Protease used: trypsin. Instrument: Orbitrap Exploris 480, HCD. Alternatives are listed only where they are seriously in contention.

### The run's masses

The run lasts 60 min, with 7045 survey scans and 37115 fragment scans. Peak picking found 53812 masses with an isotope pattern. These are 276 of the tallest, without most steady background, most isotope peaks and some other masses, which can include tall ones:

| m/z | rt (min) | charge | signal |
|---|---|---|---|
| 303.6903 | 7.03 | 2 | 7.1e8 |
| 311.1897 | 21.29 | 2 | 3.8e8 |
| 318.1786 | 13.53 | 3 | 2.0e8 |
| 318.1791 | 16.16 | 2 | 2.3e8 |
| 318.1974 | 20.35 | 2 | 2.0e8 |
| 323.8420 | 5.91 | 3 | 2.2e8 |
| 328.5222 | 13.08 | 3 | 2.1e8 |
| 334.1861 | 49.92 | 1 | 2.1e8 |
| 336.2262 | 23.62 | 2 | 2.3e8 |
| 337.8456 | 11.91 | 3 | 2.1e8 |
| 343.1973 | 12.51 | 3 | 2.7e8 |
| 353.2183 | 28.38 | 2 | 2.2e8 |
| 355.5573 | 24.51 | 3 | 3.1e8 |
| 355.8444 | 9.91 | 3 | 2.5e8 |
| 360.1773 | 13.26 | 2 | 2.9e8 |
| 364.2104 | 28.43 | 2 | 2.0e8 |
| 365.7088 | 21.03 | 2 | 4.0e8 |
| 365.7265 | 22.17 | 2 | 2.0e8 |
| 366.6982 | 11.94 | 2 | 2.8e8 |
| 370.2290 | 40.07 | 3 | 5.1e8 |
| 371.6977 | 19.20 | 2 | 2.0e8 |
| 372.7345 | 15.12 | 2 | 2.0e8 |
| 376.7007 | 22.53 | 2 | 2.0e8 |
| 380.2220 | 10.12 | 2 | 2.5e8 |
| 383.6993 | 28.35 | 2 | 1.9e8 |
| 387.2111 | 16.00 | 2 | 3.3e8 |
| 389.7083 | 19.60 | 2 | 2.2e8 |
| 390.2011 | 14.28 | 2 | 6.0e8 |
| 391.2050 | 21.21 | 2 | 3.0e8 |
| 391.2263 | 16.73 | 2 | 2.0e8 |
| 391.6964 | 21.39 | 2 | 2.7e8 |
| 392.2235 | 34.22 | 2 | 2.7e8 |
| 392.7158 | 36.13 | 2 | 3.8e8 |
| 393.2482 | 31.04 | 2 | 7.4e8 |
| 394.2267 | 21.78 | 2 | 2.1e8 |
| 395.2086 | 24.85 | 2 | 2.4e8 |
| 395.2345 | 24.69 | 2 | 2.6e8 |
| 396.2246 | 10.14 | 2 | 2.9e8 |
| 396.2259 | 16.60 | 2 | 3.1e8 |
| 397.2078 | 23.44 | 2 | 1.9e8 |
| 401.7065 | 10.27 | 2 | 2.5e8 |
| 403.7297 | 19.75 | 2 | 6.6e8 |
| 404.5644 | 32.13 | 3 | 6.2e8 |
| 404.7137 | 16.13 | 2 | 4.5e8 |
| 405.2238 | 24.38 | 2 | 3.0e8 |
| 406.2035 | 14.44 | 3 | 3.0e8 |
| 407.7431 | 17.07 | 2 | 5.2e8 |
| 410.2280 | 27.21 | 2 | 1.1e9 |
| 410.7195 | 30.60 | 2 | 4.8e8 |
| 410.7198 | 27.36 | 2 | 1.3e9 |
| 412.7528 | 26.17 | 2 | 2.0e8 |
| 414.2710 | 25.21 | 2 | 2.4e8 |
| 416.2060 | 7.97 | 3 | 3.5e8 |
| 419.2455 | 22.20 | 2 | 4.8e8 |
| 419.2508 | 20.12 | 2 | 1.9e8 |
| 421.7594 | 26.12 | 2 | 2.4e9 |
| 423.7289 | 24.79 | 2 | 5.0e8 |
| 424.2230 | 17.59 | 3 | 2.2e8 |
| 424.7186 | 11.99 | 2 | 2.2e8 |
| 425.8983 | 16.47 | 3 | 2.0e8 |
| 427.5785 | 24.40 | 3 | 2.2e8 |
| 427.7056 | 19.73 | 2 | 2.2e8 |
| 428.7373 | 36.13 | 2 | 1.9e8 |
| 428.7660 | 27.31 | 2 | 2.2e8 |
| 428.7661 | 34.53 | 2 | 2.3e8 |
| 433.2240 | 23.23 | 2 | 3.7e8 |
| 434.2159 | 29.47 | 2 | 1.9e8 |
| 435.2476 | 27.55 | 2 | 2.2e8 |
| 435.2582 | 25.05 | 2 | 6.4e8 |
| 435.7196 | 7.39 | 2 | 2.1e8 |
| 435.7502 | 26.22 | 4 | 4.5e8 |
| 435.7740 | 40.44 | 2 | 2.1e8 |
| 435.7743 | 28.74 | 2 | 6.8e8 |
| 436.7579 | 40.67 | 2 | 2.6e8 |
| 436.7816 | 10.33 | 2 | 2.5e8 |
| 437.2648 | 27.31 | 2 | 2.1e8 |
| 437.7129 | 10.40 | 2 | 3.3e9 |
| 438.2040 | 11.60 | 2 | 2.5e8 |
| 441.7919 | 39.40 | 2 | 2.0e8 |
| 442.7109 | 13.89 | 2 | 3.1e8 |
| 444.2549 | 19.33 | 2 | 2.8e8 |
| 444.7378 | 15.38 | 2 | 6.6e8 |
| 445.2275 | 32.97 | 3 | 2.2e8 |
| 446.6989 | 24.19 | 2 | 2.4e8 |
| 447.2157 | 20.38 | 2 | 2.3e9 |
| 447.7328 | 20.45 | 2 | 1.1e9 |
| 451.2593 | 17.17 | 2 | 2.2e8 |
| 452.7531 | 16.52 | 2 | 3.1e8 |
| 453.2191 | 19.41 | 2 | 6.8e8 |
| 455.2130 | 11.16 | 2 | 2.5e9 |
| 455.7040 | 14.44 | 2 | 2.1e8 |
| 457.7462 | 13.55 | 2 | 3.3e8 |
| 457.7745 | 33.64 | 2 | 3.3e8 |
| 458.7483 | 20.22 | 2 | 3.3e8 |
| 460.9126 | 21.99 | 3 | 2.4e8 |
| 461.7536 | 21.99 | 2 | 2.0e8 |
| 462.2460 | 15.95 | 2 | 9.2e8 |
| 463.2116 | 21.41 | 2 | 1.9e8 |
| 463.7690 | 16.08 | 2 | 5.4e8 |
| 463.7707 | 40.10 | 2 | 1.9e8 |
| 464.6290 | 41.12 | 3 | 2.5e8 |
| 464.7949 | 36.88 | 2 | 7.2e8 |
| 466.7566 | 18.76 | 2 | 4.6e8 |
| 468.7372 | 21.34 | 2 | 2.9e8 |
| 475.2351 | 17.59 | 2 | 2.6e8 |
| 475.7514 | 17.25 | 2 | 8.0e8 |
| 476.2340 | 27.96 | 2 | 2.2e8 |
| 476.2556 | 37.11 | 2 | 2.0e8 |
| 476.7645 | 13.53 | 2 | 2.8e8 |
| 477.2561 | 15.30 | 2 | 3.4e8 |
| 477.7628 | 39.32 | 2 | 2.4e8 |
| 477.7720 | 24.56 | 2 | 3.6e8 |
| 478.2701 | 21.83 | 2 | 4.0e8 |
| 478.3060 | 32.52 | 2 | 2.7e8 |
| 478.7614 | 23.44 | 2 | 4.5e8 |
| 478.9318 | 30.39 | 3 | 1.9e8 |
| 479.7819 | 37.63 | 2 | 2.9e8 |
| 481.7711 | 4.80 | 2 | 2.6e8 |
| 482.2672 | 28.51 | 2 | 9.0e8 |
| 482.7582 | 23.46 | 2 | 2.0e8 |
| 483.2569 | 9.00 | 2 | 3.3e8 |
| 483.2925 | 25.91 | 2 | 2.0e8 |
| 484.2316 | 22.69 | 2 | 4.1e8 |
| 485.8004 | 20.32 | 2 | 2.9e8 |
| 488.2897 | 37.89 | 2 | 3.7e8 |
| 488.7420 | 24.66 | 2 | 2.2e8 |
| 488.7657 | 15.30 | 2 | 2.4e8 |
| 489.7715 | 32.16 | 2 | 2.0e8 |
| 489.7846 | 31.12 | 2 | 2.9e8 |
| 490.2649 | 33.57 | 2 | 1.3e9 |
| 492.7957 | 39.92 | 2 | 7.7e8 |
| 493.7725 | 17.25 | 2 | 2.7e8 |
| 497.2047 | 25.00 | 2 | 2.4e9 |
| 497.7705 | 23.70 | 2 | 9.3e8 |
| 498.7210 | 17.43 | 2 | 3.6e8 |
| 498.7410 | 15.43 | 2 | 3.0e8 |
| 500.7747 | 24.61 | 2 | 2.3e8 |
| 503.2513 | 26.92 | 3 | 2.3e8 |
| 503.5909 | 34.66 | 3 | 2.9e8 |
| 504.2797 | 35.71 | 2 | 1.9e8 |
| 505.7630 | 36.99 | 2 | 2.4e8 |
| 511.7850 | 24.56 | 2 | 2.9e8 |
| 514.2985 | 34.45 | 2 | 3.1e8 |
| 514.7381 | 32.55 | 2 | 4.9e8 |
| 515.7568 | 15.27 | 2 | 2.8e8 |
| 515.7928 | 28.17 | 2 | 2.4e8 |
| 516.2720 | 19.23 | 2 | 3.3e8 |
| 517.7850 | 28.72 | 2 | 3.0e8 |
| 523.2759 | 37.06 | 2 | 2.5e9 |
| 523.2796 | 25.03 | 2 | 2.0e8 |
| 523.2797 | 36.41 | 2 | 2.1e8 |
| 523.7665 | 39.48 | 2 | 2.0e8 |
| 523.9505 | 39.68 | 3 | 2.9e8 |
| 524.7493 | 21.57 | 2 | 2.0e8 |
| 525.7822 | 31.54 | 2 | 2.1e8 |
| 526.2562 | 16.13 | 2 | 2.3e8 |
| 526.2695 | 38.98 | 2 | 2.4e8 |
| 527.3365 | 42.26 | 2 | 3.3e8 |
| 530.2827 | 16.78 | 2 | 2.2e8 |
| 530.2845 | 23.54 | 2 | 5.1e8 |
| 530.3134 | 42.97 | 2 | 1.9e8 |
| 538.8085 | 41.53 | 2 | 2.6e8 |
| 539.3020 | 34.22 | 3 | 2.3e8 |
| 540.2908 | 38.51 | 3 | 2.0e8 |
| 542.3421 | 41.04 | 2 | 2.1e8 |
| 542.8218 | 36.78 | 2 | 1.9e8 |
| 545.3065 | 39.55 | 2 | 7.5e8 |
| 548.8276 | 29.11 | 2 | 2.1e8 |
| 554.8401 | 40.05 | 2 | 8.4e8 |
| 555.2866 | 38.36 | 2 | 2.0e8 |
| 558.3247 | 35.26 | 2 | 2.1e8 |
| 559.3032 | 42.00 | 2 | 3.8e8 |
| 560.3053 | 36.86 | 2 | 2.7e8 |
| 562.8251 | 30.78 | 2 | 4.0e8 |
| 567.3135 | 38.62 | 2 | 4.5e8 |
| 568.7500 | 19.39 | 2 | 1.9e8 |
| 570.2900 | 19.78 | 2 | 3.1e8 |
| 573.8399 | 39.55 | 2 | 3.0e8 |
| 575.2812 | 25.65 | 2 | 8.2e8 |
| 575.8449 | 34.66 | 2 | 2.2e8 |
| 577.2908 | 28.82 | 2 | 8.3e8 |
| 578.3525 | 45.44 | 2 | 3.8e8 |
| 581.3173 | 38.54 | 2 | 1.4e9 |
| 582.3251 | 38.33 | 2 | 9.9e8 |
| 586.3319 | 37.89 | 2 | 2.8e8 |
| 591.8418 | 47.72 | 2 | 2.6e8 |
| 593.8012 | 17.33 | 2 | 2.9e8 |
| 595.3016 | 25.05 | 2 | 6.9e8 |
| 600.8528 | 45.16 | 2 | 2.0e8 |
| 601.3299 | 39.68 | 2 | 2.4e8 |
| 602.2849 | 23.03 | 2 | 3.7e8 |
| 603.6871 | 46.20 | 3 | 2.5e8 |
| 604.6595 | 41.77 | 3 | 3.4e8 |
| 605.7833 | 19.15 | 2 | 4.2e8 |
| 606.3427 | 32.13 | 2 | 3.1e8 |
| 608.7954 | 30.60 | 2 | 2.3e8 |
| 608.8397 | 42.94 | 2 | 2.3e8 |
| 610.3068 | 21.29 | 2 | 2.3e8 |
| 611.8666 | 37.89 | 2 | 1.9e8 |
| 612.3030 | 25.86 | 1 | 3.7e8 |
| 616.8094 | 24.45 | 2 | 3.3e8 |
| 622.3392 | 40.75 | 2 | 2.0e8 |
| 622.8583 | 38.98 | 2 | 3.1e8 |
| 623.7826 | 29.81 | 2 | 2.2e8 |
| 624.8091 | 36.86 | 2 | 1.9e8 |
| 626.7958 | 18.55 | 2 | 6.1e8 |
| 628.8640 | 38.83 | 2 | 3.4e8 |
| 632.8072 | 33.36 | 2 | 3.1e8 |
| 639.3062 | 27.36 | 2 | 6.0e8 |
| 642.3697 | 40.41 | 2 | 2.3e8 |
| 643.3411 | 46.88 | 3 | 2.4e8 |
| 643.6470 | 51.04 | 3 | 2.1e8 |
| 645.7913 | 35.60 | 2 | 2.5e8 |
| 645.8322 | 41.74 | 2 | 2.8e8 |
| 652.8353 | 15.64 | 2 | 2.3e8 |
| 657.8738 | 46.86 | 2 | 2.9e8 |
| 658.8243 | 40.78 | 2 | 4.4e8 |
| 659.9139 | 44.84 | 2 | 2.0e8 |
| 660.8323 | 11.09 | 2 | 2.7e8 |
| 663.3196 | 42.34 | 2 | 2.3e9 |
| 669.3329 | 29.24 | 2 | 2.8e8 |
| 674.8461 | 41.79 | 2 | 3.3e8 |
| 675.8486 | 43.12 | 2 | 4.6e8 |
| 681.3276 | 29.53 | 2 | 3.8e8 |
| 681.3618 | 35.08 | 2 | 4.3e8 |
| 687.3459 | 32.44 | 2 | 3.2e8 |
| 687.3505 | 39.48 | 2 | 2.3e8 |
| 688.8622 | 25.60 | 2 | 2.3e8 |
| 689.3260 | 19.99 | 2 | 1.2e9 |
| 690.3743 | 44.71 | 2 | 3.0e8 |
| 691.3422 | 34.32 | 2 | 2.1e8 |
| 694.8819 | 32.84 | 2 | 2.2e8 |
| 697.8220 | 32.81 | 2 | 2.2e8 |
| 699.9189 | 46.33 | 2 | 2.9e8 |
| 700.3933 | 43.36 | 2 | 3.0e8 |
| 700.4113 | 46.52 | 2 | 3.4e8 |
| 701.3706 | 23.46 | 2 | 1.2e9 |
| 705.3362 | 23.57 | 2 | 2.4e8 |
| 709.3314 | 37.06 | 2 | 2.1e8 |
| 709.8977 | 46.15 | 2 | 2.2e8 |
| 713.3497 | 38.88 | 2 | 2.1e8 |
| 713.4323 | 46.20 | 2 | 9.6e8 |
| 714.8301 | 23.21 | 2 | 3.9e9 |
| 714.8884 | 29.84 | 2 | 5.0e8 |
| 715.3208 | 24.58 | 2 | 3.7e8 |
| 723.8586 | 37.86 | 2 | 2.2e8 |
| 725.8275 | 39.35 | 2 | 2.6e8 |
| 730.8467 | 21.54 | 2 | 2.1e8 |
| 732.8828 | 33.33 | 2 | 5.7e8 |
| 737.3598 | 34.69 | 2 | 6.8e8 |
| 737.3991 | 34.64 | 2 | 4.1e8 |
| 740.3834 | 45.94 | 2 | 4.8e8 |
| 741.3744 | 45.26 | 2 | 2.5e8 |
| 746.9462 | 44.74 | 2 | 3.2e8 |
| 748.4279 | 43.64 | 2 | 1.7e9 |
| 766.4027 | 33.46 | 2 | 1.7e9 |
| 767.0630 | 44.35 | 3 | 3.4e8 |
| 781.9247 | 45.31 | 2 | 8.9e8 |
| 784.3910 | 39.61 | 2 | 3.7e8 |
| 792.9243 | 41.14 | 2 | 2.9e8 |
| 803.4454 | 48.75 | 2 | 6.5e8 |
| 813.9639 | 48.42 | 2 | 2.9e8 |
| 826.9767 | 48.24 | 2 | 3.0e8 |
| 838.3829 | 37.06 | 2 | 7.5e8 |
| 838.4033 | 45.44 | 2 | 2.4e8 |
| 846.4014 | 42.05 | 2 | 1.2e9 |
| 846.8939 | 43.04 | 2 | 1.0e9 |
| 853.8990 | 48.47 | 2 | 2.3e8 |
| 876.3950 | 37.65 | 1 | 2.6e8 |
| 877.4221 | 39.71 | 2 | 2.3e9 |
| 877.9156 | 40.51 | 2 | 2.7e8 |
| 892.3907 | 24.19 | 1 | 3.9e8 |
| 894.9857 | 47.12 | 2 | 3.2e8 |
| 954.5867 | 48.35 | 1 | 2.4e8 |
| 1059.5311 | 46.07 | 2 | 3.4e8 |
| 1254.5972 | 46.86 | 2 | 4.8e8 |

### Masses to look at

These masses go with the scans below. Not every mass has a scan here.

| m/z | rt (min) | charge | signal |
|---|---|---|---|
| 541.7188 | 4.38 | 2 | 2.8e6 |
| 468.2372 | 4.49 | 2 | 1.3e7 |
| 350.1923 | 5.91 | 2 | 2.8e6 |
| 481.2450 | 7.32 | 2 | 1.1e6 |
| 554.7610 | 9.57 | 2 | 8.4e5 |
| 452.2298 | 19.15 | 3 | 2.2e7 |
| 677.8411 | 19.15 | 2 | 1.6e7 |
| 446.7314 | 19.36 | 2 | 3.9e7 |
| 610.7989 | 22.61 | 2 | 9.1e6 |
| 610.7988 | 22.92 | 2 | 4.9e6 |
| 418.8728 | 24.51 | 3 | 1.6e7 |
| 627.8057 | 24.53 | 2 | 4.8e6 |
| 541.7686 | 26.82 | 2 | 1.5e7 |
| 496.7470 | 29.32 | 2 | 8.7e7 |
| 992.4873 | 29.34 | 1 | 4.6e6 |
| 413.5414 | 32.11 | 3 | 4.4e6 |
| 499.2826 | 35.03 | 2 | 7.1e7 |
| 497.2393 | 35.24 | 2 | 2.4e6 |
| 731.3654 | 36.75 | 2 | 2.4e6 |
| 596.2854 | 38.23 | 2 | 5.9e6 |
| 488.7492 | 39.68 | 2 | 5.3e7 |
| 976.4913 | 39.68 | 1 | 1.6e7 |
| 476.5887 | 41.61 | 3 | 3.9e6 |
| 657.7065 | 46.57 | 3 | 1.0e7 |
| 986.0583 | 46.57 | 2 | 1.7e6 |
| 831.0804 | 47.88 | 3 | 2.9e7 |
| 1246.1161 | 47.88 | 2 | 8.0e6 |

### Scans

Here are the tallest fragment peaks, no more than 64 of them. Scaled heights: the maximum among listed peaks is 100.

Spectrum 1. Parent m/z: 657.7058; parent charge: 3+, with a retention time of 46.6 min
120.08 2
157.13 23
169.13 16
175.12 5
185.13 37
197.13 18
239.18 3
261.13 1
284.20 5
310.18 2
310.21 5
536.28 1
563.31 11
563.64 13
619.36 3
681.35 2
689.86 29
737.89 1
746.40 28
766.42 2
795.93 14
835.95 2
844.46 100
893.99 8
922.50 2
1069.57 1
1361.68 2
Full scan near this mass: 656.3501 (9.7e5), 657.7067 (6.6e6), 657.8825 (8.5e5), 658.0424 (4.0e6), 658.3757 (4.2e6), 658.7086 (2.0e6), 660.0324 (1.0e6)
Possible identities: {"ALVPVLPTREEFPYAIR": "near certain"}
Matched peaks: immonium F = 120.08; a2 = 157.13; int VP-CO = 169.13; y1 = 175.12; b2 = 185.13; int VP = 197.13; int PY = 261.13; b3 = 284.20; y5 2+ = 310.18; int LVP = 310.21; y14 3+ = 563.31; y14 3+ 13C = 563.64; y5 = 619.36; y11-NH3 2+ = 681.35; y11 2+ = 689.86; y12-NH3 2+ = 737.89; y12 2+ = 746.40; y6 = 766.42; y13 2+ = 795.93; y14-NH3 2+ = 835.95; y14 2+ = 844.46; y15 2+ = 893.99; y11-NH3 = 1361.68

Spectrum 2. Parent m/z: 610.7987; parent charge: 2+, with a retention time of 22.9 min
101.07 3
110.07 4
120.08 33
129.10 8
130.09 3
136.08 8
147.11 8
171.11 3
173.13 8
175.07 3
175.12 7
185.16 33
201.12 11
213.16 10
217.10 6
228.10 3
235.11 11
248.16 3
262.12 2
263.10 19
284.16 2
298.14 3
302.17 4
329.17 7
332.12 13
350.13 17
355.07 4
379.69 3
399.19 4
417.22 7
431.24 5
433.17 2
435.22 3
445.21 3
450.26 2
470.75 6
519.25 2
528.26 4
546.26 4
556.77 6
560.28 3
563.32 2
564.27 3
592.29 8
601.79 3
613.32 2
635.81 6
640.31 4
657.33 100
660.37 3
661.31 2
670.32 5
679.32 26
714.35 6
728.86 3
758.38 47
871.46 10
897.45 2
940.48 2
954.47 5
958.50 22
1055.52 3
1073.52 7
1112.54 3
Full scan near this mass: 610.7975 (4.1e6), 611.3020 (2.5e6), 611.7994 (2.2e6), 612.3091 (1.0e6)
Possible identities: {"FN[Deamidated]SLTPEQQR": "near certain"}
Matched peaks: immonium Q = 101.07; immonium F = 120.08; int SL-CO = 173.13; y1 = 175.12; int SL = 201.12; a2 = 235.11; b2 = 263.10; int SLT-H2O = 284.16; int SLT = 302.17; y5 2+ = 329.17; b3-H2O = 332.12; b3 = 350.13; y6 2+ = 379.69; y3 = 431.24; b4-H2O = 445.21; y8-H2O 2+ = 470.75; y9-H2O 2+ = 528.26; b5-H2O = 546.26; y4 = 560.28; b5 = 564.27; p-H2O 2+ = 601.79; y5-NH3 = 640.31; y5 = 657.33; y6 = 758.38; y7 = 871.46; y8-H2O = 940.48; y8 = 958.50; y9-H2O = 1055.52; y9 = 1073.52

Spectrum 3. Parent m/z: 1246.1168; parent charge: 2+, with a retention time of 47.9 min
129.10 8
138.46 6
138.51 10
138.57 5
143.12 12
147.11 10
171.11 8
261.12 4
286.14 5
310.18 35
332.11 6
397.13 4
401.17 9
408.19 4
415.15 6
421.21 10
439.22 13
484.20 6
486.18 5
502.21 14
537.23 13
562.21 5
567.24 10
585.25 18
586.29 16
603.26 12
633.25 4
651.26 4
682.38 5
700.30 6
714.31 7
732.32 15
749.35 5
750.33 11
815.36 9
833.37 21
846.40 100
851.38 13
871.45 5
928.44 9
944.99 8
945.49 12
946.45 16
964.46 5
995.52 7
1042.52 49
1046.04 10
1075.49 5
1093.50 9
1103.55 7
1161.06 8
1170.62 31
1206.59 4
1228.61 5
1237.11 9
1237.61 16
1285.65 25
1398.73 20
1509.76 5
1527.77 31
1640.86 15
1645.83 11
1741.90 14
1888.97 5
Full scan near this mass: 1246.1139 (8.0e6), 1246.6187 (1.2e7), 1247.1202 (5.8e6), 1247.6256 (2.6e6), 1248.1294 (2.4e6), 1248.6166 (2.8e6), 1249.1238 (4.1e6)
Possible identities: {"AVDDTTFTIELDKPVPYFEYK": "near certain"}
Matched peaks: y1-H2O = 129.10; a2 = 143.12; y1 = 147.11; b2 = 171.11; int PY = 261.12; b3 = 286.14; y2 = 310.18; int DDT = 332.11; b4 = 401.17; int PYF = 408.19; y3-H2O = 421.21; y3 = 439.22; b5-H2O = 484.20; b5 = 502.21; int PYFE = 537.23; b6-H2O = 585.25; y4 = 586.29; b6 = 603.26; int PYFEY = 700.30; b7-H2O = 732.32; y5 = 749.35; b7 = 750.33; b8-H2O = 833.37; y6 = 846.40; b8 = 851.38; y14 2+ = 871.45; y7-NH3 = 928.44; y15 2+ = 944.99; y15 2+ 13C = 945.49; b9-H2O = 946.45; b9 = 964.46; y16 2+ = 995.52; y8 = 1042.52; y17 2+ = 1046.04; b10-H2O = 1075.49; b10 = 1093.50; y18 2+ = 1103.55; y19 2+ = 1161.06; y9 = 1170.62; b11 = 1206.59; p-H2O 2+ = 1237.11; p-NH3 2+ = 1237.61; y10 = 1285.65; y11 = 1398.73; y12-H2O = 1509.76; y12 = 1527.77; y13 = 1640.86; b15 = 1645.83; y14 = 1741.90; y15 = 1888.97

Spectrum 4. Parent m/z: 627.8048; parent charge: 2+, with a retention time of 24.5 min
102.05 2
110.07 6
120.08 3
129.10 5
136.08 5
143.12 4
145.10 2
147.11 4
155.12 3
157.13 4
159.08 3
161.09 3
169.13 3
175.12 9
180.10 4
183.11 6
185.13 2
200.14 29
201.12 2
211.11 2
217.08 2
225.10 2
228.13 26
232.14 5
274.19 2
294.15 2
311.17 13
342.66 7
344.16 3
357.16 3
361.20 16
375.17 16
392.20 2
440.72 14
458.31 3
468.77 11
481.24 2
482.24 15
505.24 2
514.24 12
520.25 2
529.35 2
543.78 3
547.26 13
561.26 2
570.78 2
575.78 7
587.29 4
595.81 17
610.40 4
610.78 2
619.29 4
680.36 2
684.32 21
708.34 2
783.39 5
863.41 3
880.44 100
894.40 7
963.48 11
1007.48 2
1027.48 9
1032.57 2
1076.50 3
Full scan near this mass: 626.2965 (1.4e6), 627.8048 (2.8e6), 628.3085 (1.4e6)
Possible identities: {"NLM[Oxidation]PVHGEWR": "near certain"}
Matched peaks: immonium E = 102.05; immonium H = 110.07; y1 = 175.12; a2 = 200.14; b2-NH3 = 211.11; b2 = 228.13; b3-CH4SO = 311.17; y5 2+ = 342.66; int M[Oxidation]PV = 344.16; b3-H2O = 357.16; y2 = 361.20; b3 = 375.17; y6 2+ = 392.20; y7 2+ = 440.72; y8-CH4SO 2+ = 482.24; y8-H2O 2+ = 505.24; y8 2+ = 514.24; int PVHGE = 520.25; y4 = 547.26; y9 2+ = 570.78; p-CH4SO 2+ = 595.81; p-NH3 2+ = 619.29; y5 = 684.32; y6 = 783.39; y7-NH3 = 863.41; y7 = 880.44; y8-CH4SO = 963.48; y8 = 1027.48

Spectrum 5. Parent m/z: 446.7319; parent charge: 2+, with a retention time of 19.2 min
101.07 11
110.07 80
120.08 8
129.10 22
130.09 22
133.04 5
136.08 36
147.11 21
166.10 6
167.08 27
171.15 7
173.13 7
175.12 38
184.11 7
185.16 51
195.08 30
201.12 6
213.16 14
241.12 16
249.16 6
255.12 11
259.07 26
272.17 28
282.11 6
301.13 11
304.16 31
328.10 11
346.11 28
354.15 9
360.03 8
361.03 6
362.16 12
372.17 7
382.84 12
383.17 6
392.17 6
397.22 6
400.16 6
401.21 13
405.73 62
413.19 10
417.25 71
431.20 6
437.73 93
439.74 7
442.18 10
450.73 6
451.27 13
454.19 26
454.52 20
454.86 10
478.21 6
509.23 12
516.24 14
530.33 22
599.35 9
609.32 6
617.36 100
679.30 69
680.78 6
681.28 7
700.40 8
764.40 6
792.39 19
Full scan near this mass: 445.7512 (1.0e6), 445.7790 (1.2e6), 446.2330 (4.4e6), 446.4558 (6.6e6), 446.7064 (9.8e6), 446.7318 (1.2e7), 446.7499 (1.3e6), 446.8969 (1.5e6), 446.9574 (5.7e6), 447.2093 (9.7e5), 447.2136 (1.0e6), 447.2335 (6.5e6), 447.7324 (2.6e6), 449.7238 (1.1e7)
Possible identities: {"QM[Oxidation]SLLER": "near certain"}
Matched peaks: a1 = 101.07; y1 = 175.12; b2-NH3 = 259.07; y2 = 304.16; b3-NH3 = 346.11; y3 = 417.25; p-H2O 2+ = 437.73; y4 = 530.33; y5-H2O = 599.35; y5 = 617.36; y6-CH4SO = 700.40; y6 = 764.40

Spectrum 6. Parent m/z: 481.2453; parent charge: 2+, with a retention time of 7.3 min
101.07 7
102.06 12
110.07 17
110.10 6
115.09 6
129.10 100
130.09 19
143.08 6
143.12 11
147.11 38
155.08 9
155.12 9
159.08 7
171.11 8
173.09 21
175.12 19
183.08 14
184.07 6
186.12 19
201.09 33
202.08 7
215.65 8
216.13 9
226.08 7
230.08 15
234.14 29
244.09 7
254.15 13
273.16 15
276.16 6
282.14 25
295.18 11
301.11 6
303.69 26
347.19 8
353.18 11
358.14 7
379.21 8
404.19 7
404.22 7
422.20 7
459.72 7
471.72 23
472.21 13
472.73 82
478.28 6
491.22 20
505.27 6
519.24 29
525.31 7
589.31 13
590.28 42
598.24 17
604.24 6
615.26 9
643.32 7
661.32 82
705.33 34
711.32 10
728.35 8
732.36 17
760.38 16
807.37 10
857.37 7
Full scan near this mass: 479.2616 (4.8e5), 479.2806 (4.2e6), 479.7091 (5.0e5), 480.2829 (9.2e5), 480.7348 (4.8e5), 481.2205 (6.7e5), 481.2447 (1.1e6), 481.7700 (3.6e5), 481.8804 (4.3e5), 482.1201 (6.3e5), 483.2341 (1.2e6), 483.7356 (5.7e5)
Possible identities: {"[Delta:H(2)C(2)]-KDDETLSK": "very likely"}
Matched peaks: immonium E = 102.06; y1-H2O = 129.10; y1-NH3 = 130.09; y1 = 147.11; b1 = 155.12; y2-H2O = 216.13; y2 = 234.14; y7 2+ = 404.19; p-NH3 2+ = 472.73; b5-NH3 = 598.24; b5 = 615.26; b6-NH3 = 711.32; b6 = 728.35; y7 = 807.37

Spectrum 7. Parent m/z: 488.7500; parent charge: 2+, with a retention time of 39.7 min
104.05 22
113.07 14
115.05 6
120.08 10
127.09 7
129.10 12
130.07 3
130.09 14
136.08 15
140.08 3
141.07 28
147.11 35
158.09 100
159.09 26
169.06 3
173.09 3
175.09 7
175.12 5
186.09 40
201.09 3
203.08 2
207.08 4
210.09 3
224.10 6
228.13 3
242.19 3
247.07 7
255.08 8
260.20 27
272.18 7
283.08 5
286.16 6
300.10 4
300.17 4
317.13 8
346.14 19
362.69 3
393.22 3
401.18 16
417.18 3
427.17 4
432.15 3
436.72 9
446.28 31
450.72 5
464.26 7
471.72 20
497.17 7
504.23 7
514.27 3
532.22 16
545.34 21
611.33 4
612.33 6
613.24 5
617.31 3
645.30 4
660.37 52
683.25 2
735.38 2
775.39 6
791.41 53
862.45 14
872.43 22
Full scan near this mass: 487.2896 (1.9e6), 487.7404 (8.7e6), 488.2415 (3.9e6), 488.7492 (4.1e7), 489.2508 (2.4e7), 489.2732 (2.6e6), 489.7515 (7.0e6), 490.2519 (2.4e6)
Possible identities: {"NAMDVWIK": "near certain"}
Matched peaks: immonium M = 104.05; y1-H2O = 129.10; y1-NH3 = 130.09; y1 = 147.11; a2 = 158.09; immonium W = 159.09; b2-NH3 = 169.06; int AM-CO = 175.09; b2 = 186.09; int AM = 203.08; y2-H2O = 242.19; int MD = 247.07; y2 = 260.20; int WI-CO = 272.18; int VW = 286.16; b3-NH3 = 300.10; int WI = 300.17; b3 = 317.13; int MDV = 346.14; int DVW = 401.18; int AMDV = 417.18; b4 = 432.15; y3 = 446.28; int DVWI = 514.27; int MDVW = 532.22; y4 = 545.34; y5 = 660.37; y6 = 791.41; y7 = 862.45

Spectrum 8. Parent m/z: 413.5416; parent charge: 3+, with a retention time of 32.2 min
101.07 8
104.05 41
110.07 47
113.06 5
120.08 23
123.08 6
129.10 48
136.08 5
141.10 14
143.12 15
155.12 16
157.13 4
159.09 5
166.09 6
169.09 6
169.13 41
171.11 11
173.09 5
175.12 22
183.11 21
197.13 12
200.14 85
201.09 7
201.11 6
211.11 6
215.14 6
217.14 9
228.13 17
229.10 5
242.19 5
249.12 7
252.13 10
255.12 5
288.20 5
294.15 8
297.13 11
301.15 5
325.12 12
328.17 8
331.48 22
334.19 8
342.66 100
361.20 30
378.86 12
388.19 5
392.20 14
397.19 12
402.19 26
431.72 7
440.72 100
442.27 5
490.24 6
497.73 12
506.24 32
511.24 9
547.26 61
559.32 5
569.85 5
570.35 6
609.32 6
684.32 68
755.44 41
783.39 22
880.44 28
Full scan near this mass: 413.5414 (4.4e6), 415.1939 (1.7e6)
Relative to scan 4, the neutral mass is about 15.99 Da lighter. Recurring here: that scan's y2, y4, y5, y5 2+, y6, y6 2+, y7 and y7 2+. Shifted by that mass, divided by the ion's charge: scan 4's y8 2+ to 506.24.
Possible identities: {"NLMPVHGEWR": "near certain"}
Matched peaks: immonium M = 104.05; immonium H = 110.07; immonium W = 159.09; int PV-CO = 169.13; y1 = 175.12; int PV = 197.13; a2 = 200.14; int MP-CO = 201.11; b2-NH3 = 211.11; b2 = 228.13; int MP = 229.10; y7 3+ = 294.15; int MPV = 328.17; int PVH = 334.19; y5 2+ = 342.66; y2 = 361.20; y6 2+ = 392.20; y7-H2O 2+ = 431.72; y7 2+ = 440.72; y3 = 490.24; y8-NH3 2+ = 497.73; y8 2+ = 506.24; y4 = 547.26; y5 = 684.32; y6 = 783.39; y7 = 880.44

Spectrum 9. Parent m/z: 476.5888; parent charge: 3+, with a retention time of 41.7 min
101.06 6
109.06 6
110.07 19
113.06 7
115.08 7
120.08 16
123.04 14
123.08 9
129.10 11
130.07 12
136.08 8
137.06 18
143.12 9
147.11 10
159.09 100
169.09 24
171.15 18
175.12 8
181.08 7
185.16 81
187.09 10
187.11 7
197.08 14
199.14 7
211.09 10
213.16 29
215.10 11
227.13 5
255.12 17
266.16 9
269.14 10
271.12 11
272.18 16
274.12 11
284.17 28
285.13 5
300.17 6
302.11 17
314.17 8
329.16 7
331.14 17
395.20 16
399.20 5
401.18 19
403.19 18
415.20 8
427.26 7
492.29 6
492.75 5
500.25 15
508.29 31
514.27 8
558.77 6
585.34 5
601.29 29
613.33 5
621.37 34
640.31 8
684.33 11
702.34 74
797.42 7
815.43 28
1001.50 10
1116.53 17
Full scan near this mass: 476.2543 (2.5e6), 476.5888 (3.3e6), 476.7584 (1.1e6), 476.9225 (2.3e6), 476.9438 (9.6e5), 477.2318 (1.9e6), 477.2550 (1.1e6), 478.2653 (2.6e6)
Possible identities: {"IVVDWLTTTDHK": "near certain"}
Matched peaks: immonium H = 110.07; y1-H2O = 129.10; y1 = 147.11; immonium W = 159.09; int VV-CO = 171.15; a2 = 185.16; int VD-CO = 187.11; int VV = 199.14; b2 = 213.16; int VD = 215.10; y2-H2O = 266.16; int WL-CO = 272.18; int DW-CO = 274.12; y2 = 284.17; int WL = 300.17; int DW = 302.11; int VVD = 314.17; y3 = 399.20; int VDW = 401.18; int DWL = 415.20; b4 = 427.26; y8-NH3 2+ = 492.75; y4 = 500.25; int VDWL = 514.27; y9 2+ = 558.77; a5 = 585.34; y5 = 601.29; b5 = 613.33; y6-H2O = 684.33; y6 = 702.34; y7-H2O = 797.42; y7 = 815.43; y8 = 1001.50; y9 = 1116.53

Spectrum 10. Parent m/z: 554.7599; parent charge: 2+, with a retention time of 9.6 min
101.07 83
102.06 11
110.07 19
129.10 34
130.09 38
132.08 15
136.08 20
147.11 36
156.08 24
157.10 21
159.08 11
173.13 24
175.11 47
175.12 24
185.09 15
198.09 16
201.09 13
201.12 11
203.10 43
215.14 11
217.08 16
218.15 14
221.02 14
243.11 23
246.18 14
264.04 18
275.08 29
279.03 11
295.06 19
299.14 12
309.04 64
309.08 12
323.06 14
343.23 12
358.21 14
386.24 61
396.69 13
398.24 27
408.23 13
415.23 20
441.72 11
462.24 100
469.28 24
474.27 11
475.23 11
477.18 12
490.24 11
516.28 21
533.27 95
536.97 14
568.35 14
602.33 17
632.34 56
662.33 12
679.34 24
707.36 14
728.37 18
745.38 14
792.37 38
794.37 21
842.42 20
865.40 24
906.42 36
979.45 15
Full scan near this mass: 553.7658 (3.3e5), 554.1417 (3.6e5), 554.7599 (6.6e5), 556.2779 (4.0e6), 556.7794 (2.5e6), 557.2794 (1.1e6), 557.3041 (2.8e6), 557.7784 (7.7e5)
Possible identities: {"TTNC[Carbamidomethyl]VAPM[Oxidation]AK": "near certain"}
Matched peaks: y1-H2O = 129.10; y1-NH3 = 130.09; y1 = 147.11; a2 = 175.11; b2-H2O = 185.09; y2-NH3 = 201.12; b2 = 203.10; y2 = 218.15; b3-H2O = 299.14; y7 2+ = 396.69; y4-CH4SO = 398.24; y4 = 462.24; y5-CH4SO = 469.28; b4 = 477.18; y5 = 533.27; y6-CH4SO = 568.35; y6 = 632.34; y7-CH4SO = 728.37; y7 = 792.37; y8-CH4SO = 842.42; y8 = 906.42

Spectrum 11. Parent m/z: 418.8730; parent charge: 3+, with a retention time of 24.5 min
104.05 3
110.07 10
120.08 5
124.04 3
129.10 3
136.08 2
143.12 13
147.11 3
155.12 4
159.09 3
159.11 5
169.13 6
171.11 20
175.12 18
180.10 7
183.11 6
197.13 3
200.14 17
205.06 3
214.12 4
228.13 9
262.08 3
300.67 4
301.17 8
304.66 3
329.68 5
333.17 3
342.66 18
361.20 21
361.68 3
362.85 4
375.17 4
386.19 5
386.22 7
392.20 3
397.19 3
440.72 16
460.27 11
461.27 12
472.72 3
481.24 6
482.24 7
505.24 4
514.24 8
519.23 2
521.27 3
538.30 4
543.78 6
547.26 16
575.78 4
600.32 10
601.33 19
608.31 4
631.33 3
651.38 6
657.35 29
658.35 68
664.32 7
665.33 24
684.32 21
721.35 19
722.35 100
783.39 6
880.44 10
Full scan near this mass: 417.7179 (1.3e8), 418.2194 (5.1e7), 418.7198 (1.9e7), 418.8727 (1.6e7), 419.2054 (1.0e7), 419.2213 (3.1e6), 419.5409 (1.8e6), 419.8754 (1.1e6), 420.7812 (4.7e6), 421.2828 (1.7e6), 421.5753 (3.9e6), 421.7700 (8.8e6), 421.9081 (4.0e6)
Same neutral mass as scan 4, in a different charge state and at about the same time. Shared peaks include scan 4's y4, y5, y5 2+, y6, y6 2+, y7, y7 2+ and y8 2+.
Possible identities: {"NLM[Oxidation]PVHGEWR": "near certain"}
Matched peaks: immonium M = 104.05; immonium H = 110.07; immonium W = 159.09; y1 = 175.12; a2 = 200.14; b2 = 228.13; y5 2+ = 342.66; y2 = 361.20; b3 = 375.17; y6 2+ = 392.20; y7 2+ = 440.72; y8-CH4SO 2+ = 482.24; y8-H2O 2+ = 505.24; y8 2+ = 514.24; y4 = 547.26; y5 = 684.32; y6 = 783.39; y7 = 880.44

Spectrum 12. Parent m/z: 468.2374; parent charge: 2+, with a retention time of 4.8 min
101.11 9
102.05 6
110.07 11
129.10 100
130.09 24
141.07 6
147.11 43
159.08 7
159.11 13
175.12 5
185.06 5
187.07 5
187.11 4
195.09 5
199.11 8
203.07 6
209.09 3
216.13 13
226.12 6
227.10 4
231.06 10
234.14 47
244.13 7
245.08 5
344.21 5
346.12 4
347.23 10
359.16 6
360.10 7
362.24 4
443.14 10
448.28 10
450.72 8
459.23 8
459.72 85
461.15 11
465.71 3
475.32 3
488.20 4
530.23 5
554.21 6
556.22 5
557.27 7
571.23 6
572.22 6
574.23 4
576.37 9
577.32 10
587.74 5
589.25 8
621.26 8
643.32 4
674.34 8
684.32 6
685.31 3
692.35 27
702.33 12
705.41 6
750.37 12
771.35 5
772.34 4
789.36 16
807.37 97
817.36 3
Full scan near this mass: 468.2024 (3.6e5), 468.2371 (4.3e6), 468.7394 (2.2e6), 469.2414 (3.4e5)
Against scan 6, the neutral mass is about 26.02 Da lighter. The peaks in common include scan 6's y1, y2 and y7. Moved by the same mass: scan 6's b5 to 589.25, b6 to 702.33.
Possible identities: {"KDDETLSK": "near certain"}
Matched peaks: a1 = 101.11; immonium E = 102.05; y1-H2O = 129.10; y1-NH3 = 130.09; y1 = 147.11; int DD-CO = 203.07; a2 = 216.13; b2-H2O = 226.12; b2-NH3 = 227.10; int DD = 231.06; y2 = 234.14; b2 = 244.13; int DE = 245.08; int DET = 346.12; y3 = 347.23; b3 = 359.16; int DDE = 360.10; y4 = 448.28; p-H2O 2+ = 459.23; p-NH3 2+ = 459.72; int DDET = 461.15; b4 = 488.20; b5-H2O = 571.23; b5-NH3 = 572.22; y5 = 577.32; b5 = 589.25; y6-H2O = 674.34; b6-H2O = 684.32; b6-NH3 = 685.31; y6 = 692.35; b6 = 702.33; b7-H2O = 771.35; b7-NH3 = 772.34; b7 = 789.36; y7 = 807.37

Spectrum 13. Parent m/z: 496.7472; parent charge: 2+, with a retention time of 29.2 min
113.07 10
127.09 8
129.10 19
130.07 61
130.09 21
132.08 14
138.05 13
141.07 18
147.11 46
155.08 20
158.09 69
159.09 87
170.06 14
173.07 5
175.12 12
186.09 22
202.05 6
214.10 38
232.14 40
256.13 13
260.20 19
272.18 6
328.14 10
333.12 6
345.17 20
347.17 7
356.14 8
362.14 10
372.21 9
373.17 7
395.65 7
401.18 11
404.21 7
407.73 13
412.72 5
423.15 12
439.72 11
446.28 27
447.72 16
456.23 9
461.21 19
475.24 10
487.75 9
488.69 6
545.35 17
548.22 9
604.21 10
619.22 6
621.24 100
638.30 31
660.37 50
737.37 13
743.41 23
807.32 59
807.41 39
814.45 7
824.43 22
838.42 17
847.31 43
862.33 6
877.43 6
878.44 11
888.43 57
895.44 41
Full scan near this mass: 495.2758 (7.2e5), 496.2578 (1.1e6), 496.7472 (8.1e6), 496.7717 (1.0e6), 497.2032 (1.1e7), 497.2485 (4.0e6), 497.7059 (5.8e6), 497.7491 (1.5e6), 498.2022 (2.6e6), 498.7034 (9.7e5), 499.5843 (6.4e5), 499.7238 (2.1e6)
Compared with scan 7, the neutral mass is about 15.99 Da heavier. Recurring here: that scan's b2, y1, y2, y3, y4 and y5. Shifted by that mass: scan 7's b3 to 333.12, y6 to 807.41, y7 to 878.44.
Possible identities: {"NAM[Oxidation]DVWIK": "near certain"}
Matched peaks: y1-H2O = 129.10; y1-NH3 = 130.09; y1 = 147.11; a2 = 158.09; immonium W = 159.09; b2 = 186.09; y2 = 260.20; b3 = 333.12; int M[Oxidation]DV = 362.14; y6-CH4SO 2+ = 372.21; int DVW = 401.18; y6 2+ = 404.21; y7-CH4SO 2+ = 407.73; y7 2+ = 439.72; y3 = 446.28; p-H2O 2+ = 487.75; y4 = 545.35; int M[Oxidation]DVW = 548.22; y5 = 660.37; y6-CH4SO = 743.41; y6 = 807.41; y7-CH4SO = 814.45; y7 = 878.44
Probable second peptide in the scan: WWC[Carbamidomethyl]NDGR (2+), giving y1 = 175.12; y2 = 232.14; y3 = 347.17; b2 = 373.17; y4 = 461.21; y5 = 621.24; y6 = 807.32

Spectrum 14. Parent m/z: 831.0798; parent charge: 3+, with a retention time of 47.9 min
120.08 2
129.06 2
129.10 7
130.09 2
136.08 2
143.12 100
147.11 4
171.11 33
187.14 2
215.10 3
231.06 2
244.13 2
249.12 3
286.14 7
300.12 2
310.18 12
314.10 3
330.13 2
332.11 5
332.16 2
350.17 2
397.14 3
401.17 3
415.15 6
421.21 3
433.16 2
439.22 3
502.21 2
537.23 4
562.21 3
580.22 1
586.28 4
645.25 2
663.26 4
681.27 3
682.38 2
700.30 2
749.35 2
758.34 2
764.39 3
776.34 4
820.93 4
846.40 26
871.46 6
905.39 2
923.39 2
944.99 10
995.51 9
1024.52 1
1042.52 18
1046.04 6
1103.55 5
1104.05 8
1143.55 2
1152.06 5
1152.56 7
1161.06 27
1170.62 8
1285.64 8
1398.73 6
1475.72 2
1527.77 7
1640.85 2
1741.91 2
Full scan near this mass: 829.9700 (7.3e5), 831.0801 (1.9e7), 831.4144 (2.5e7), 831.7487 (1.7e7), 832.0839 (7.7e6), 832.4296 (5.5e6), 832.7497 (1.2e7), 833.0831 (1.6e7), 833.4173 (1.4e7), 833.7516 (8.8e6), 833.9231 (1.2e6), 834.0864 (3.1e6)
The same neutral mass as scan 3, in a different charge state and at about the same time. The peaks in common include that scan's y13, y14, y14 2+, y15 2+, y16 2+, y17 2+, y18 2+ and y19 2+.
Possible identities: {"AVDDTTFTIELDKPVPYFEYK": "near certain"}
Matched peaks: immonium F = 120.08; y1-H2O = 129.10; y1-NH3 = 130.09; immonium Y = 136.08; a2 = 143.12; y1 = 147.11; b2 = 171.11; int VD = 215.10; int DD = 231.06; int DK = 244.13; int TF = 249.12; b3 = 286.14; y2 = 310.18; int DDT-H2O = 314.10; int VDD = 330.13; int DDT = 332.11; int TTF-H2O = 332.16; int TTF = 350.17; b4 = 401.17; y3-H2O = 421.21; int DDTT = 433.16; y3 = 439.22; b5 = 502.21; int PYFE = 537.23; y4 = 586.28; int PYFEY = 700.30; y5 = 749.35; y12 2+ = 764.39; y13 2+ = 820.93; y6 = 846.40; y14 2+ = 871.46; y15 2+ = 944.99; y16 2+ = 995.51; y8-H2O = 1024.52; y8 = 1042.52; y17 2+ = 1046.04; y18 2+ = 1103.55; y18 2+ 13C = 1104.05; y19-H2O 2+ = 1152.06; y19-NH3 2+ = 1152.56; y19 2+ = 1161.06; y9 = 1170.62; y10 = 1285.64; y11 = 1398.73; y12 = 1527.77; y13 = 1640.85; y14 = 1741.91

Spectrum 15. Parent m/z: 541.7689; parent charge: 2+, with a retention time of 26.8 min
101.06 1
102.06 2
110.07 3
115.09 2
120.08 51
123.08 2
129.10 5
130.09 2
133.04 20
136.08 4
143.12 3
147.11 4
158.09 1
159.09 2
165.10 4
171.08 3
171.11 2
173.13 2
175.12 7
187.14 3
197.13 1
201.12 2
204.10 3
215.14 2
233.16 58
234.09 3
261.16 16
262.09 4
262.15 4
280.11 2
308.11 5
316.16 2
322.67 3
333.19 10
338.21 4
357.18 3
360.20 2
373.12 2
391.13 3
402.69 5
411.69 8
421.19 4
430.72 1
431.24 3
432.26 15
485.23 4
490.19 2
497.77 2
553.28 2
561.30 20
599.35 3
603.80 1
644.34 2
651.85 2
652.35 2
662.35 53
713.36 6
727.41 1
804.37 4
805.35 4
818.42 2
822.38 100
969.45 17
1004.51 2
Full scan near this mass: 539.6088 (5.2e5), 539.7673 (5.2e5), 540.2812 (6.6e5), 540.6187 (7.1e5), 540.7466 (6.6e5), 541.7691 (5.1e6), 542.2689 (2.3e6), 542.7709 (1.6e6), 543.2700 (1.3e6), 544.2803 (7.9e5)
Possible identities: {"LFC[Carbamidomethyl]TEVASR": "near certain"}
Matched peaks: immonium E = 102.06; immonium F = 120.08; immonium C(cam) = 133.04; int VA-CO = 143.12; y1-NH3 = 158.09; int VA = 171.11; y1 = 175.12; a2 = 233.16; int C[Carbamidomethyl]T-CO = 234.09; b2 = 261.16; int C[Carbamidomethyl]T = 262.09; y2 = 262.15; int FC[Carbamidomethyl]-CO = 280.11; int FC[Carbamidomethyl] = 308.11; y3-NH3 = 316.16; y6-H2O 2+ = 322.67; y3 = 333.19; int C[Carbamidomethyl]TE-H2O = 373.12; int C[Carbamidomethyl]TE = 391.13; y7-H2O 2+ = 402.69; y7 2+ = 411.69; b3 = 421.19; y4 = 432.26; y8 2+ = 485.23; y5 = 561.30; y6-H2O = 644.34; y6 = 662.35; y7-H2O = 804.37; y7-NH3 = 805.35; y7 = 822.38; y8 = 969.45

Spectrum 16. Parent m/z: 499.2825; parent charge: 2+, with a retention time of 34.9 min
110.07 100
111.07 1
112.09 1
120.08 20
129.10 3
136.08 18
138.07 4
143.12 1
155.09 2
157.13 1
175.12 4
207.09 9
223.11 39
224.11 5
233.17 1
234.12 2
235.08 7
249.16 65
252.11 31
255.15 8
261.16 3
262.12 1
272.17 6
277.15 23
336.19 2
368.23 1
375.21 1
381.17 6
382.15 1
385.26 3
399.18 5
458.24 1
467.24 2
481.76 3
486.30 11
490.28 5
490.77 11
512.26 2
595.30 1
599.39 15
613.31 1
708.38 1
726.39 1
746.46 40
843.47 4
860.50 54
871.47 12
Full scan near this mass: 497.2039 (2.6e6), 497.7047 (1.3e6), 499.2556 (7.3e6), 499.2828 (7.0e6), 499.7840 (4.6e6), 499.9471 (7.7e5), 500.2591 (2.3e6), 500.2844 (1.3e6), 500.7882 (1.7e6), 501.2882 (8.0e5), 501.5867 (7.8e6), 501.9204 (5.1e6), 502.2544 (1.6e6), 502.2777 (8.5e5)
Possible identities: {"HNFLTLPR": "near certain"}
Matched peaks: immonium H = 110.07; immonium R-NH3 = 112.09; immonium F = 120.08; y1 = 175.12; a2 = 224.11; int FL-CO = 233.17; int NF-CO = 234.12; b2-NH3 = 235.08; b2 = 252.11; y2-NH3 = 255.15; int FL = 261.16; int NF = 262.12; y2 = 272.17; y3-NH3 = 368.23; int NFL = 375.21; b3-H2O = 381.17; b3-NH3 = 382.15; y3 = 385.26; b3 = 399.18; y4 = 486.30; p-H2O 2+ = 490.28; p-NH3 2+ = 490.77; b4 = 512.26; b5-H2O = 595.30; y5 = 599.39; b5 = 613.31; b6-H2O = 708.38; b6 = 726.39; y6 = 746.46; y7-NH3 = 843.47; y7 = 860.50

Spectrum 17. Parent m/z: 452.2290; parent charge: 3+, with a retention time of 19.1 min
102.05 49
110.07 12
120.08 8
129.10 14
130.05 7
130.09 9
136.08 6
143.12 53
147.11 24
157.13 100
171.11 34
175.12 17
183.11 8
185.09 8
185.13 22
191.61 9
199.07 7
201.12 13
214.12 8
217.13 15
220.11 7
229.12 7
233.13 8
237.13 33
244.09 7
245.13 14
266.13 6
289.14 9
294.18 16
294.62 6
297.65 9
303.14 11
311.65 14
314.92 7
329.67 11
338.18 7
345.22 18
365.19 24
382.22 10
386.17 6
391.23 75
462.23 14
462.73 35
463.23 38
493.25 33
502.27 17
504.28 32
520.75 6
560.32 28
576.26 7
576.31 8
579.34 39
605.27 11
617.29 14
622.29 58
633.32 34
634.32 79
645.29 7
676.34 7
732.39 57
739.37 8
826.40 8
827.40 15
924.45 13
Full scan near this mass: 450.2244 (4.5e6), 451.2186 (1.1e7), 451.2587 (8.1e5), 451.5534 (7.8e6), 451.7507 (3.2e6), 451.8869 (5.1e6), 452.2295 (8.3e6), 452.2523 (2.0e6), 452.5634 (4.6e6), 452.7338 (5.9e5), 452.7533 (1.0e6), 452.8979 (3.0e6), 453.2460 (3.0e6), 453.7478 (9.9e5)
Possible identities: {"VHQQEVNEPFK": "near certain"}
Matched peaks: immonium E = 102.05; immonium H = 110.07; immonium F = 120.08; y1-H2O = 129.10; y1-NH3 = 130.09; y1 = 147.11; b2 = 237.13; y2 = 294.18; b5-NH3 2+ = 303.14; b5 2+ = 311.65; b3 = 365.19; int QQE = 386.17; y3 = 391.23; b4 = 493.25; y4-H2O = 502.27; b5-NH3 = 605.27; y5-NH3 = 617.29; b5 = 622.29; y5 = 634.32

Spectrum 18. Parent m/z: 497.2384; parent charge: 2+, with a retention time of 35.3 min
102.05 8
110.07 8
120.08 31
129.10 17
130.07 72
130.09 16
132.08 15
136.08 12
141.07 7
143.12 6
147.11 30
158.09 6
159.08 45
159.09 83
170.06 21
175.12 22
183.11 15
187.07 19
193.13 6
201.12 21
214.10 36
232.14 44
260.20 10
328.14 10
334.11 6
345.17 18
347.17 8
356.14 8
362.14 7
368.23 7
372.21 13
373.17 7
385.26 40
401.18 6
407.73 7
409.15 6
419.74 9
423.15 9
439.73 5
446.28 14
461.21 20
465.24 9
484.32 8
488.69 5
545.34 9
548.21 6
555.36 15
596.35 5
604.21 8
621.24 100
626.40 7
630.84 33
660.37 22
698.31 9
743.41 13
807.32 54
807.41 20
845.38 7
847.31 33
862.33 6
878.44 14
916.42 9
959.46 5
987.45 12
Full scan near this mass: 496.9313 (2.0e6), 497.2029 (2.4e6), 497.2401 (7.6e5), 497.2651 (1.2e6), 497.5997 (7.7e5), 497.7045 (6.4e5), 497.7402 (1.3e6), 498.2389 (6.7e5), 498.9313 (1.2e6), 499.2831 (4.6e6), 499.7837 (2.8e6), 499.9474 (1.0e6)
Compared with scan 13, the neutral mass is about 0.98 Da heavier. Shared peaks include that scan's y1, y2, y3, y4, y5, y6, y7 and y7 2+. Shifted by that mass: that scan's b2 to 187.07, b3 to 334.11.
Possible identities: {"N[Deamidated]AM[Oxidation]DVWIK": "near certain"}
Matched peaks: y1-H2O = 129.10; y1-NH3 = 130.09; y1 = 147.11; a2 = 159.08; immonium W = 159.09; b2 = 187.07; y2 = 260.20; b3 = 334.11; int M[Oxidation]DV = 362.14; int DVW = 401.18; y7-CH4SO 2+ = 407.73; y7 2+ = 439.73; y3 = 446.28; p-CH4SO 2+ = 465.24; y4 = 545.34; y5 = 660.37; y6-CH4SO = 743.41; y6 = 807.41; y7 = 878.44

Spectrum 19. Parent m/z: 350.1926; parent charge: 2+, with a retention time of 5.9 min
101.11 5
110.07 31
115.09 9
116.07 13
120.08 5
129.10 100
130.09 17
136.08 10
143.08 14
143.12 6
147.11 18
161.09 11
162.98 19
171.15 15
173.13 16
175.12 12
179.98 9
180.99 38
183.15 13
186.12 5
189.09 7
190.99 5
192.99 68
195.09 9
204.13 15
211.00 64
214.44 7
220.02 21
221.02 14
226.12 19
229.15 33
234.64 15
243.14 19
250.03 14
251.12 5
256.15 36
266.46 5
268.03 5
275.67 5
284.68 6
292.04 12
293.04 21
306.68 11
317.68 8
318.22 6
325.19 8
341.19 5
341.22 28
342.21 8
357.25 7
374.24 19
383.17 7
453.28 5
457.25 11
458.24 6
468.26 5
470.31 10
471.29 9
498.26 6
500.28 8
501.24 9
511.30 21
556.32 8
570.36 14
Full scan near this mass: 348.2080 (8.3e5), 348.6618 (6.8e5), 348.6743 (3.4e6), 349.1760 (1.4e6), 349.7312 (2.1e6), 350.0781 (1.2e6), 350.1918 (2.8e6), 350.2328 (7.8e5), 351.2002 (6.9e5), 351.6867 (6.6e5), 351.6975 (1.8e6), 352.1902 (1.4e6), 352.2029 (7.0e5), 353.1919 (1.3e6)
Possible identities: {"STHGIGK": "near certain"}
Matched peaks: immonium K = 101.11; immonium H = 110.07; y1-H2O = 129.10; y1-NH3 = 130.09; y1 = 147.11; a2 = 161.09; y2-H2O = 186.12; b2 = 189.09; y2 = 204.13; y5 2+ = 256.15; y6 2+ = 306.68; p-H2O 2+ = 341.19; y4 = 374.24; b4 = 383.17; y5 = 511.30

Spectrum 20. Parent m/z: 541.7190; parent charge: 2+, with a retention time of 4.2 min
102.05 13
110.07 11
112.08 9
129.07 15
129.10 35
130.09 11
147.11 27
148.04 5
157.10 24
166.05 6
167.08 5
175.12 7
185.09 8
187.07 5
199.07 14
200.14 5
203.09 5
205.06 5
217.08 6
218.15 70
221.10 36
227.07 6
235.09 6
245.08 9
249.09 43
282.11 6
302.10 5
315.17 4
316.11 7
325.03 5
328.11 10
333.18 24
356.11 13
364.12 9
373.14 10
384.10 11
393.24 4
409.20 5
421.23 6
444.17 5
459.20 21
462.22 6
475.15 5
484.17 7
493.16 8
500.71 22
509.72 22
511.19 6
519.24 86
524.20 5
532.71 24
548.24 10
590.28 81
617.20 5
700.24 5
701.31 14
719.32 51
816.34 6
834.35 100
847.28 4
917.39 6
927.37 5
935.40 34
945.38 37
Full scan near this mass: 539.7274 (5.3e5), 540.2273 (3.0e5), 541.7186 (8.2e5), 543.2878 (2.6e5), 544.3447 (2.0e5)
Possible identities: {"M[Oxidation]TDEAGEDAK": "near certain"}
Matched peaks: immonium E = 102.05; int AG = 129.07; y1-H2O = 129.10; y1-NH3 = 130.09; y1 = 147.11; b2-CH4SO = 185.09; int GE = 187.07; int TD-H2O = 199.07; y2-H2O = 200.14; int TD = 217.08; y2 = 218.15; a2 = 221.10; int DE-H2O = 227.07; int DE = 245.08; b2 = 249.09; int GED = 302.10; y3-H2O = 315.17; int DEA = 316.11; y3 = 333.18; b3 = 364.12; int DEAG = 373.14; y9-H2O 2+ = 459.20; y4 = 462.22; b4-H2O = 475.15; b4 = 493.16; p-CH4SO 2+ = 509.72; y5 = 519.24; p-H2O 2+ = 532.71; y6 = 590.28; y7-H2O = 701.31; y7 = 719.32; y8-H2O = 816.34; y8 = 834.35; b8-H2O = 847.28; y9-H2O = 917.39; y9 = 935.40

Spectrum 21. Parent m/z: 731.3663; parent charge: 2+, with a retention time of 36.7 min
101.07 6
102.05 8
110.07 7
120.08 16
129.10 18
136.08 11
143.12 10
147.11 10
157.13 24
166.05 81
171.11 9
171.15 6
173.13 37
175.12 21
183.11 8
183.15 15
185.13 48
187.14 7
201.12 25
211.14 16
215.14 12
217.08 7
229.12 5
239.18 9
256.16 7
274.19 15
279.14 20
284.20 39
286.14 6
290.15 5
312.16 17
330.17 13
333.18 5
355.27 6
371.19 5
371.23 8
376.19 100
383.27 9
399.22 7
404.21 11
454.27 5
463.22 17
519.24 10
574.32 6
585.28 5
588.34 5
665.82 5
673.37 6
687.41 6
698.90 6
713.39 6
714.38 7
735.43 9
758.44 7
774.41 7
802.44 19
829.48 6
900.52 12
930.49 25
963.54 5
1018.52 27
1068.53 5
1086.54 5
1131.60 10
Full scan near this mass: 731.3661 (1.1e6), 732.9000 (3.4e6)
Possible identities: {"LAVVSTANQDSPLM[Oxidation]": "near certain"}
Matched peaks: immonium Q = 101.07; y1-CH4SO = 102.05; a2 = 157.13; y1 = 166.05; b2 = 185.13; y2-CH4SO = 215.14; y2 = 279.14; b3 = 284.20; a4 = 355.27; y3 = 376.19; b4 = 383.27; y4-CH4SO = 399.22; y4 = 463.22; b11-H2O = 1068.53; b11 = 1086.54

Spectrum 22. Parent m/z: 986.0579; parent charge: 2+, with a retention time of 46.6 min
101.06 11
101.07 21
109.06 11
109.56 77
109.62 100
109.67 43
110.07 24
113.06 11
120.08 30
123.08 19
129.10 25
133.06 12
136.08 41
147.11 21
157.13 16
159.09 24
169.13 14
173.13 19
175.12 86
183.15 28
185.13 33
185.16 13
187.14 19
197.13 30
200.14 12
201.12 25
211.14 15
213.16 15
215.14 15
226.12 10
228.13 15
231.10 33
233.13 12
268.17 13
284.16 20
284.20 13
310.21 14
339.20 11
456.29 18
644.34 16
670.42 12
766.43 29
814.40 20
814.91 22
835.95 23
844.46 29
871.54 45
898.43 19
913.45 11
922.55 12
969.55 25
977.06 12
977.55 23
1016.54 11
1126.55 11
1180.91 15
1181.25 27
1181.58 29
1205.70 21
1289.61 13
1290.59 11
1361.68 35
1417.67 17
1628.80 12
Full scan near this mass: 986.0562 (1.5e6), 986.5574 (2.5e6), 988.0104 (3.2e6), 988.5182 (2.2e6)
The same neutral mass as scan 1, in a different charge state and at about the same time. Recurring here: that scan's b2, b3, y1, y6 and y14 2+.
Possible identities: {"ALVPVLPTREEFPYAIR": "very likely"}
Matched peaks: immonium F = 120.08; immonium Y = 136.08; a2 = 157.13; y1 = 175.12; b2 = 185.13; b3 = 284.20; int LVP = 310.21; y6 = 766.43; y14-NH3 2+ = 835.95; y14 2+ = 844.46; p-H2O 2+ = 977.06; p-H2O 2+ 13C = 977.55; b11 = 1205.70; y11-NH3 = 1361.68

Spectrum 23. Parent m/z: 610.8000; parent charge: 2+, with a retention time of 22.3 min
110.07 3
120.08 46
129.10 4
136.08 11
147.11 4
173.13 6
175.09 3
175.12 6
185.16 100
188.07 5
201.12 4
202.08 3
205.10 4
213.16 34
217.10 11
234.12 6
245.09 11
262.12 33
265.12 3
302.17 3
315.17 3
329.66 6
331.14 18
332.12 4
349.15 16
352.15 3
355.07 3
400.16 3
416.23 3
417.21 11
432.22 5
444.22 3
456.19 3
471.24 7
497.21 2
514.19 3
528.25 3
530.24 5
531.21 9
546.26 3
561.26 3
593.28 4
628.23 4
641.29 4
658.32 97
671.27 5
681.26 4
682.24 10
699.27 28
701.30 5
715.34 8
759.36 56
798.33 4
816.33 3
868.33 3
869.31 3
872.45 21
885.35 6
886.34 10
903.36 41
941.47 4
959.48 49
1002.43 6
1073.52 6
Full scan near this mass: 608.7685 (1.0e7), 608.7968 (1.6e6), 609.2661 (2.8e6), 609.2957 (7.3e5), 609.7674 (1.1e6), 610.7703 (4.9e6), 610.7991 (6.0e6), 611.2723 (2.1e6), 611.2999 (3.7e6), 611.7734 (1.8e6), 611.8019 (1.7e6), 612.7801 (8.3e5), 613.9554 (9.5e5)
Possible identities: {"FNSLTPEQQ[Deamidated]R": "toss-up", "FNSLTPEQ[Deamidated]QR": "toss-up"}
Matched peaks for the first candidate: immonium F = 120.08; int SL-CO = 173.13; y1 = 175.12; int SL = 201.12; int NS = 202.08; a2 = 234.12; b2-NH3 = 245.09; b2 = 262.12; int SLT = 302.17; int NSL = 315.17; y5 2+ = 329.66; b3-H2O = 331.14; b3-NH3 = 332.12; b3 = 349.15; y3 = 432.22; b4-H2O = 444.22; y8-H2O 2+ = 471.24; b5-NH3 = 546.26; y4 = 561.26; y5-NH3 = 641.29; y5 = 658.32; y6 = 759.36; y7 = 872.45; y8-H2O = 941.47; y8 = 959.48; y9 = 1073.52

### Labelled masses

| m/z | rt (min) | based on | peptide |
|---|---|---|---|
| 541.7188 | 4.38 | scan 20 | M[Oxidation]TDEAGEDAK |
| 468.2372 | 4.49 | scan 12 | KDDETLSK |
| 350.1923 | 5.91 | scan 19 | STHGIGK |
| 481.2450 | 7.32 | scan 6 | [Delta:H(2)C(2)]-KDDETLSK |
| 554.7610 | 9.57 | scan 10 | TTNC[Carbamidomethyl]VAPM[Oxidation]AK |
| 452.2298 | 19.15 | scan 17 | VHQQEVNEPFK |
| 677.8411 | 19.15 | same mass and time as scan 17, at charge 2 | VHQQEVNEPFK |
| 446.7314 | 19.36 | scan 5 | QM[Oxidation]SLLER |
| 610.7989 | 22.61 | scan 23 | FNSLTPEQQ[Deamidated]R (site uncertain) |
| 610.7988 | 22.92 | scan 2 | FN[Deamidated]SLTPEQQR |
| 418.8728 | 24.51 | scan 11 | NLM[Oxidation]PVHGEWR |
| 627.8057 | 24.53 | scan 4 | NLM[Oxidation]PVHGEWR |
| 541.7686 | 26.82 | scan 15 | LFC[Carbamidomethyl]TEVASR |
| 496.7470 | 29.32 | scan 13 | NAM[Oxidation]DVWIK |
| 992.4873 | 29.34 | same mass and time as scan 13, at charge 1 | NAM[Oxidation]DVWIK |
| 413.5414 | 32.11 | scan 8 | NLMPVHGEWR |
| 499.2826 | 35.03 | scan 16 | HNFLTLPR |
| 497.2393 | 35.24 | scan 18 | N[Deamidated]AM[Oxidation]DVWIK |
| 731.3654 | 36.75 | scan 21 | LAVVSTANQDSPLM[Oxidation] |
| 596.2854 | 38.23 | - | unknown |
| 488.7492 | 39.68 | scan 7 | NAMDVWIK |
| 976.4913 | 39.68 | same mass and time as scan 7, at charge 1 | NAMDVWIK |
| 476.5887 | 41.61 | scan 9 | IVVDWLTTTDHK |
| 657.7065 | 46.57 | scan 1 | ALVPVLPTREEFPYAIR |
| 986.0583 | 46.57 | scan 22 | ALVPVLPTREEFPYAIR |
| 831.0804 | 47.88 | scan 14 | AVDDTTFTIELDKPVPYFEYK |
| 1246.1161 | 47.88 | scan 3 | AVDDTTFTIELDKPVPYFEYK |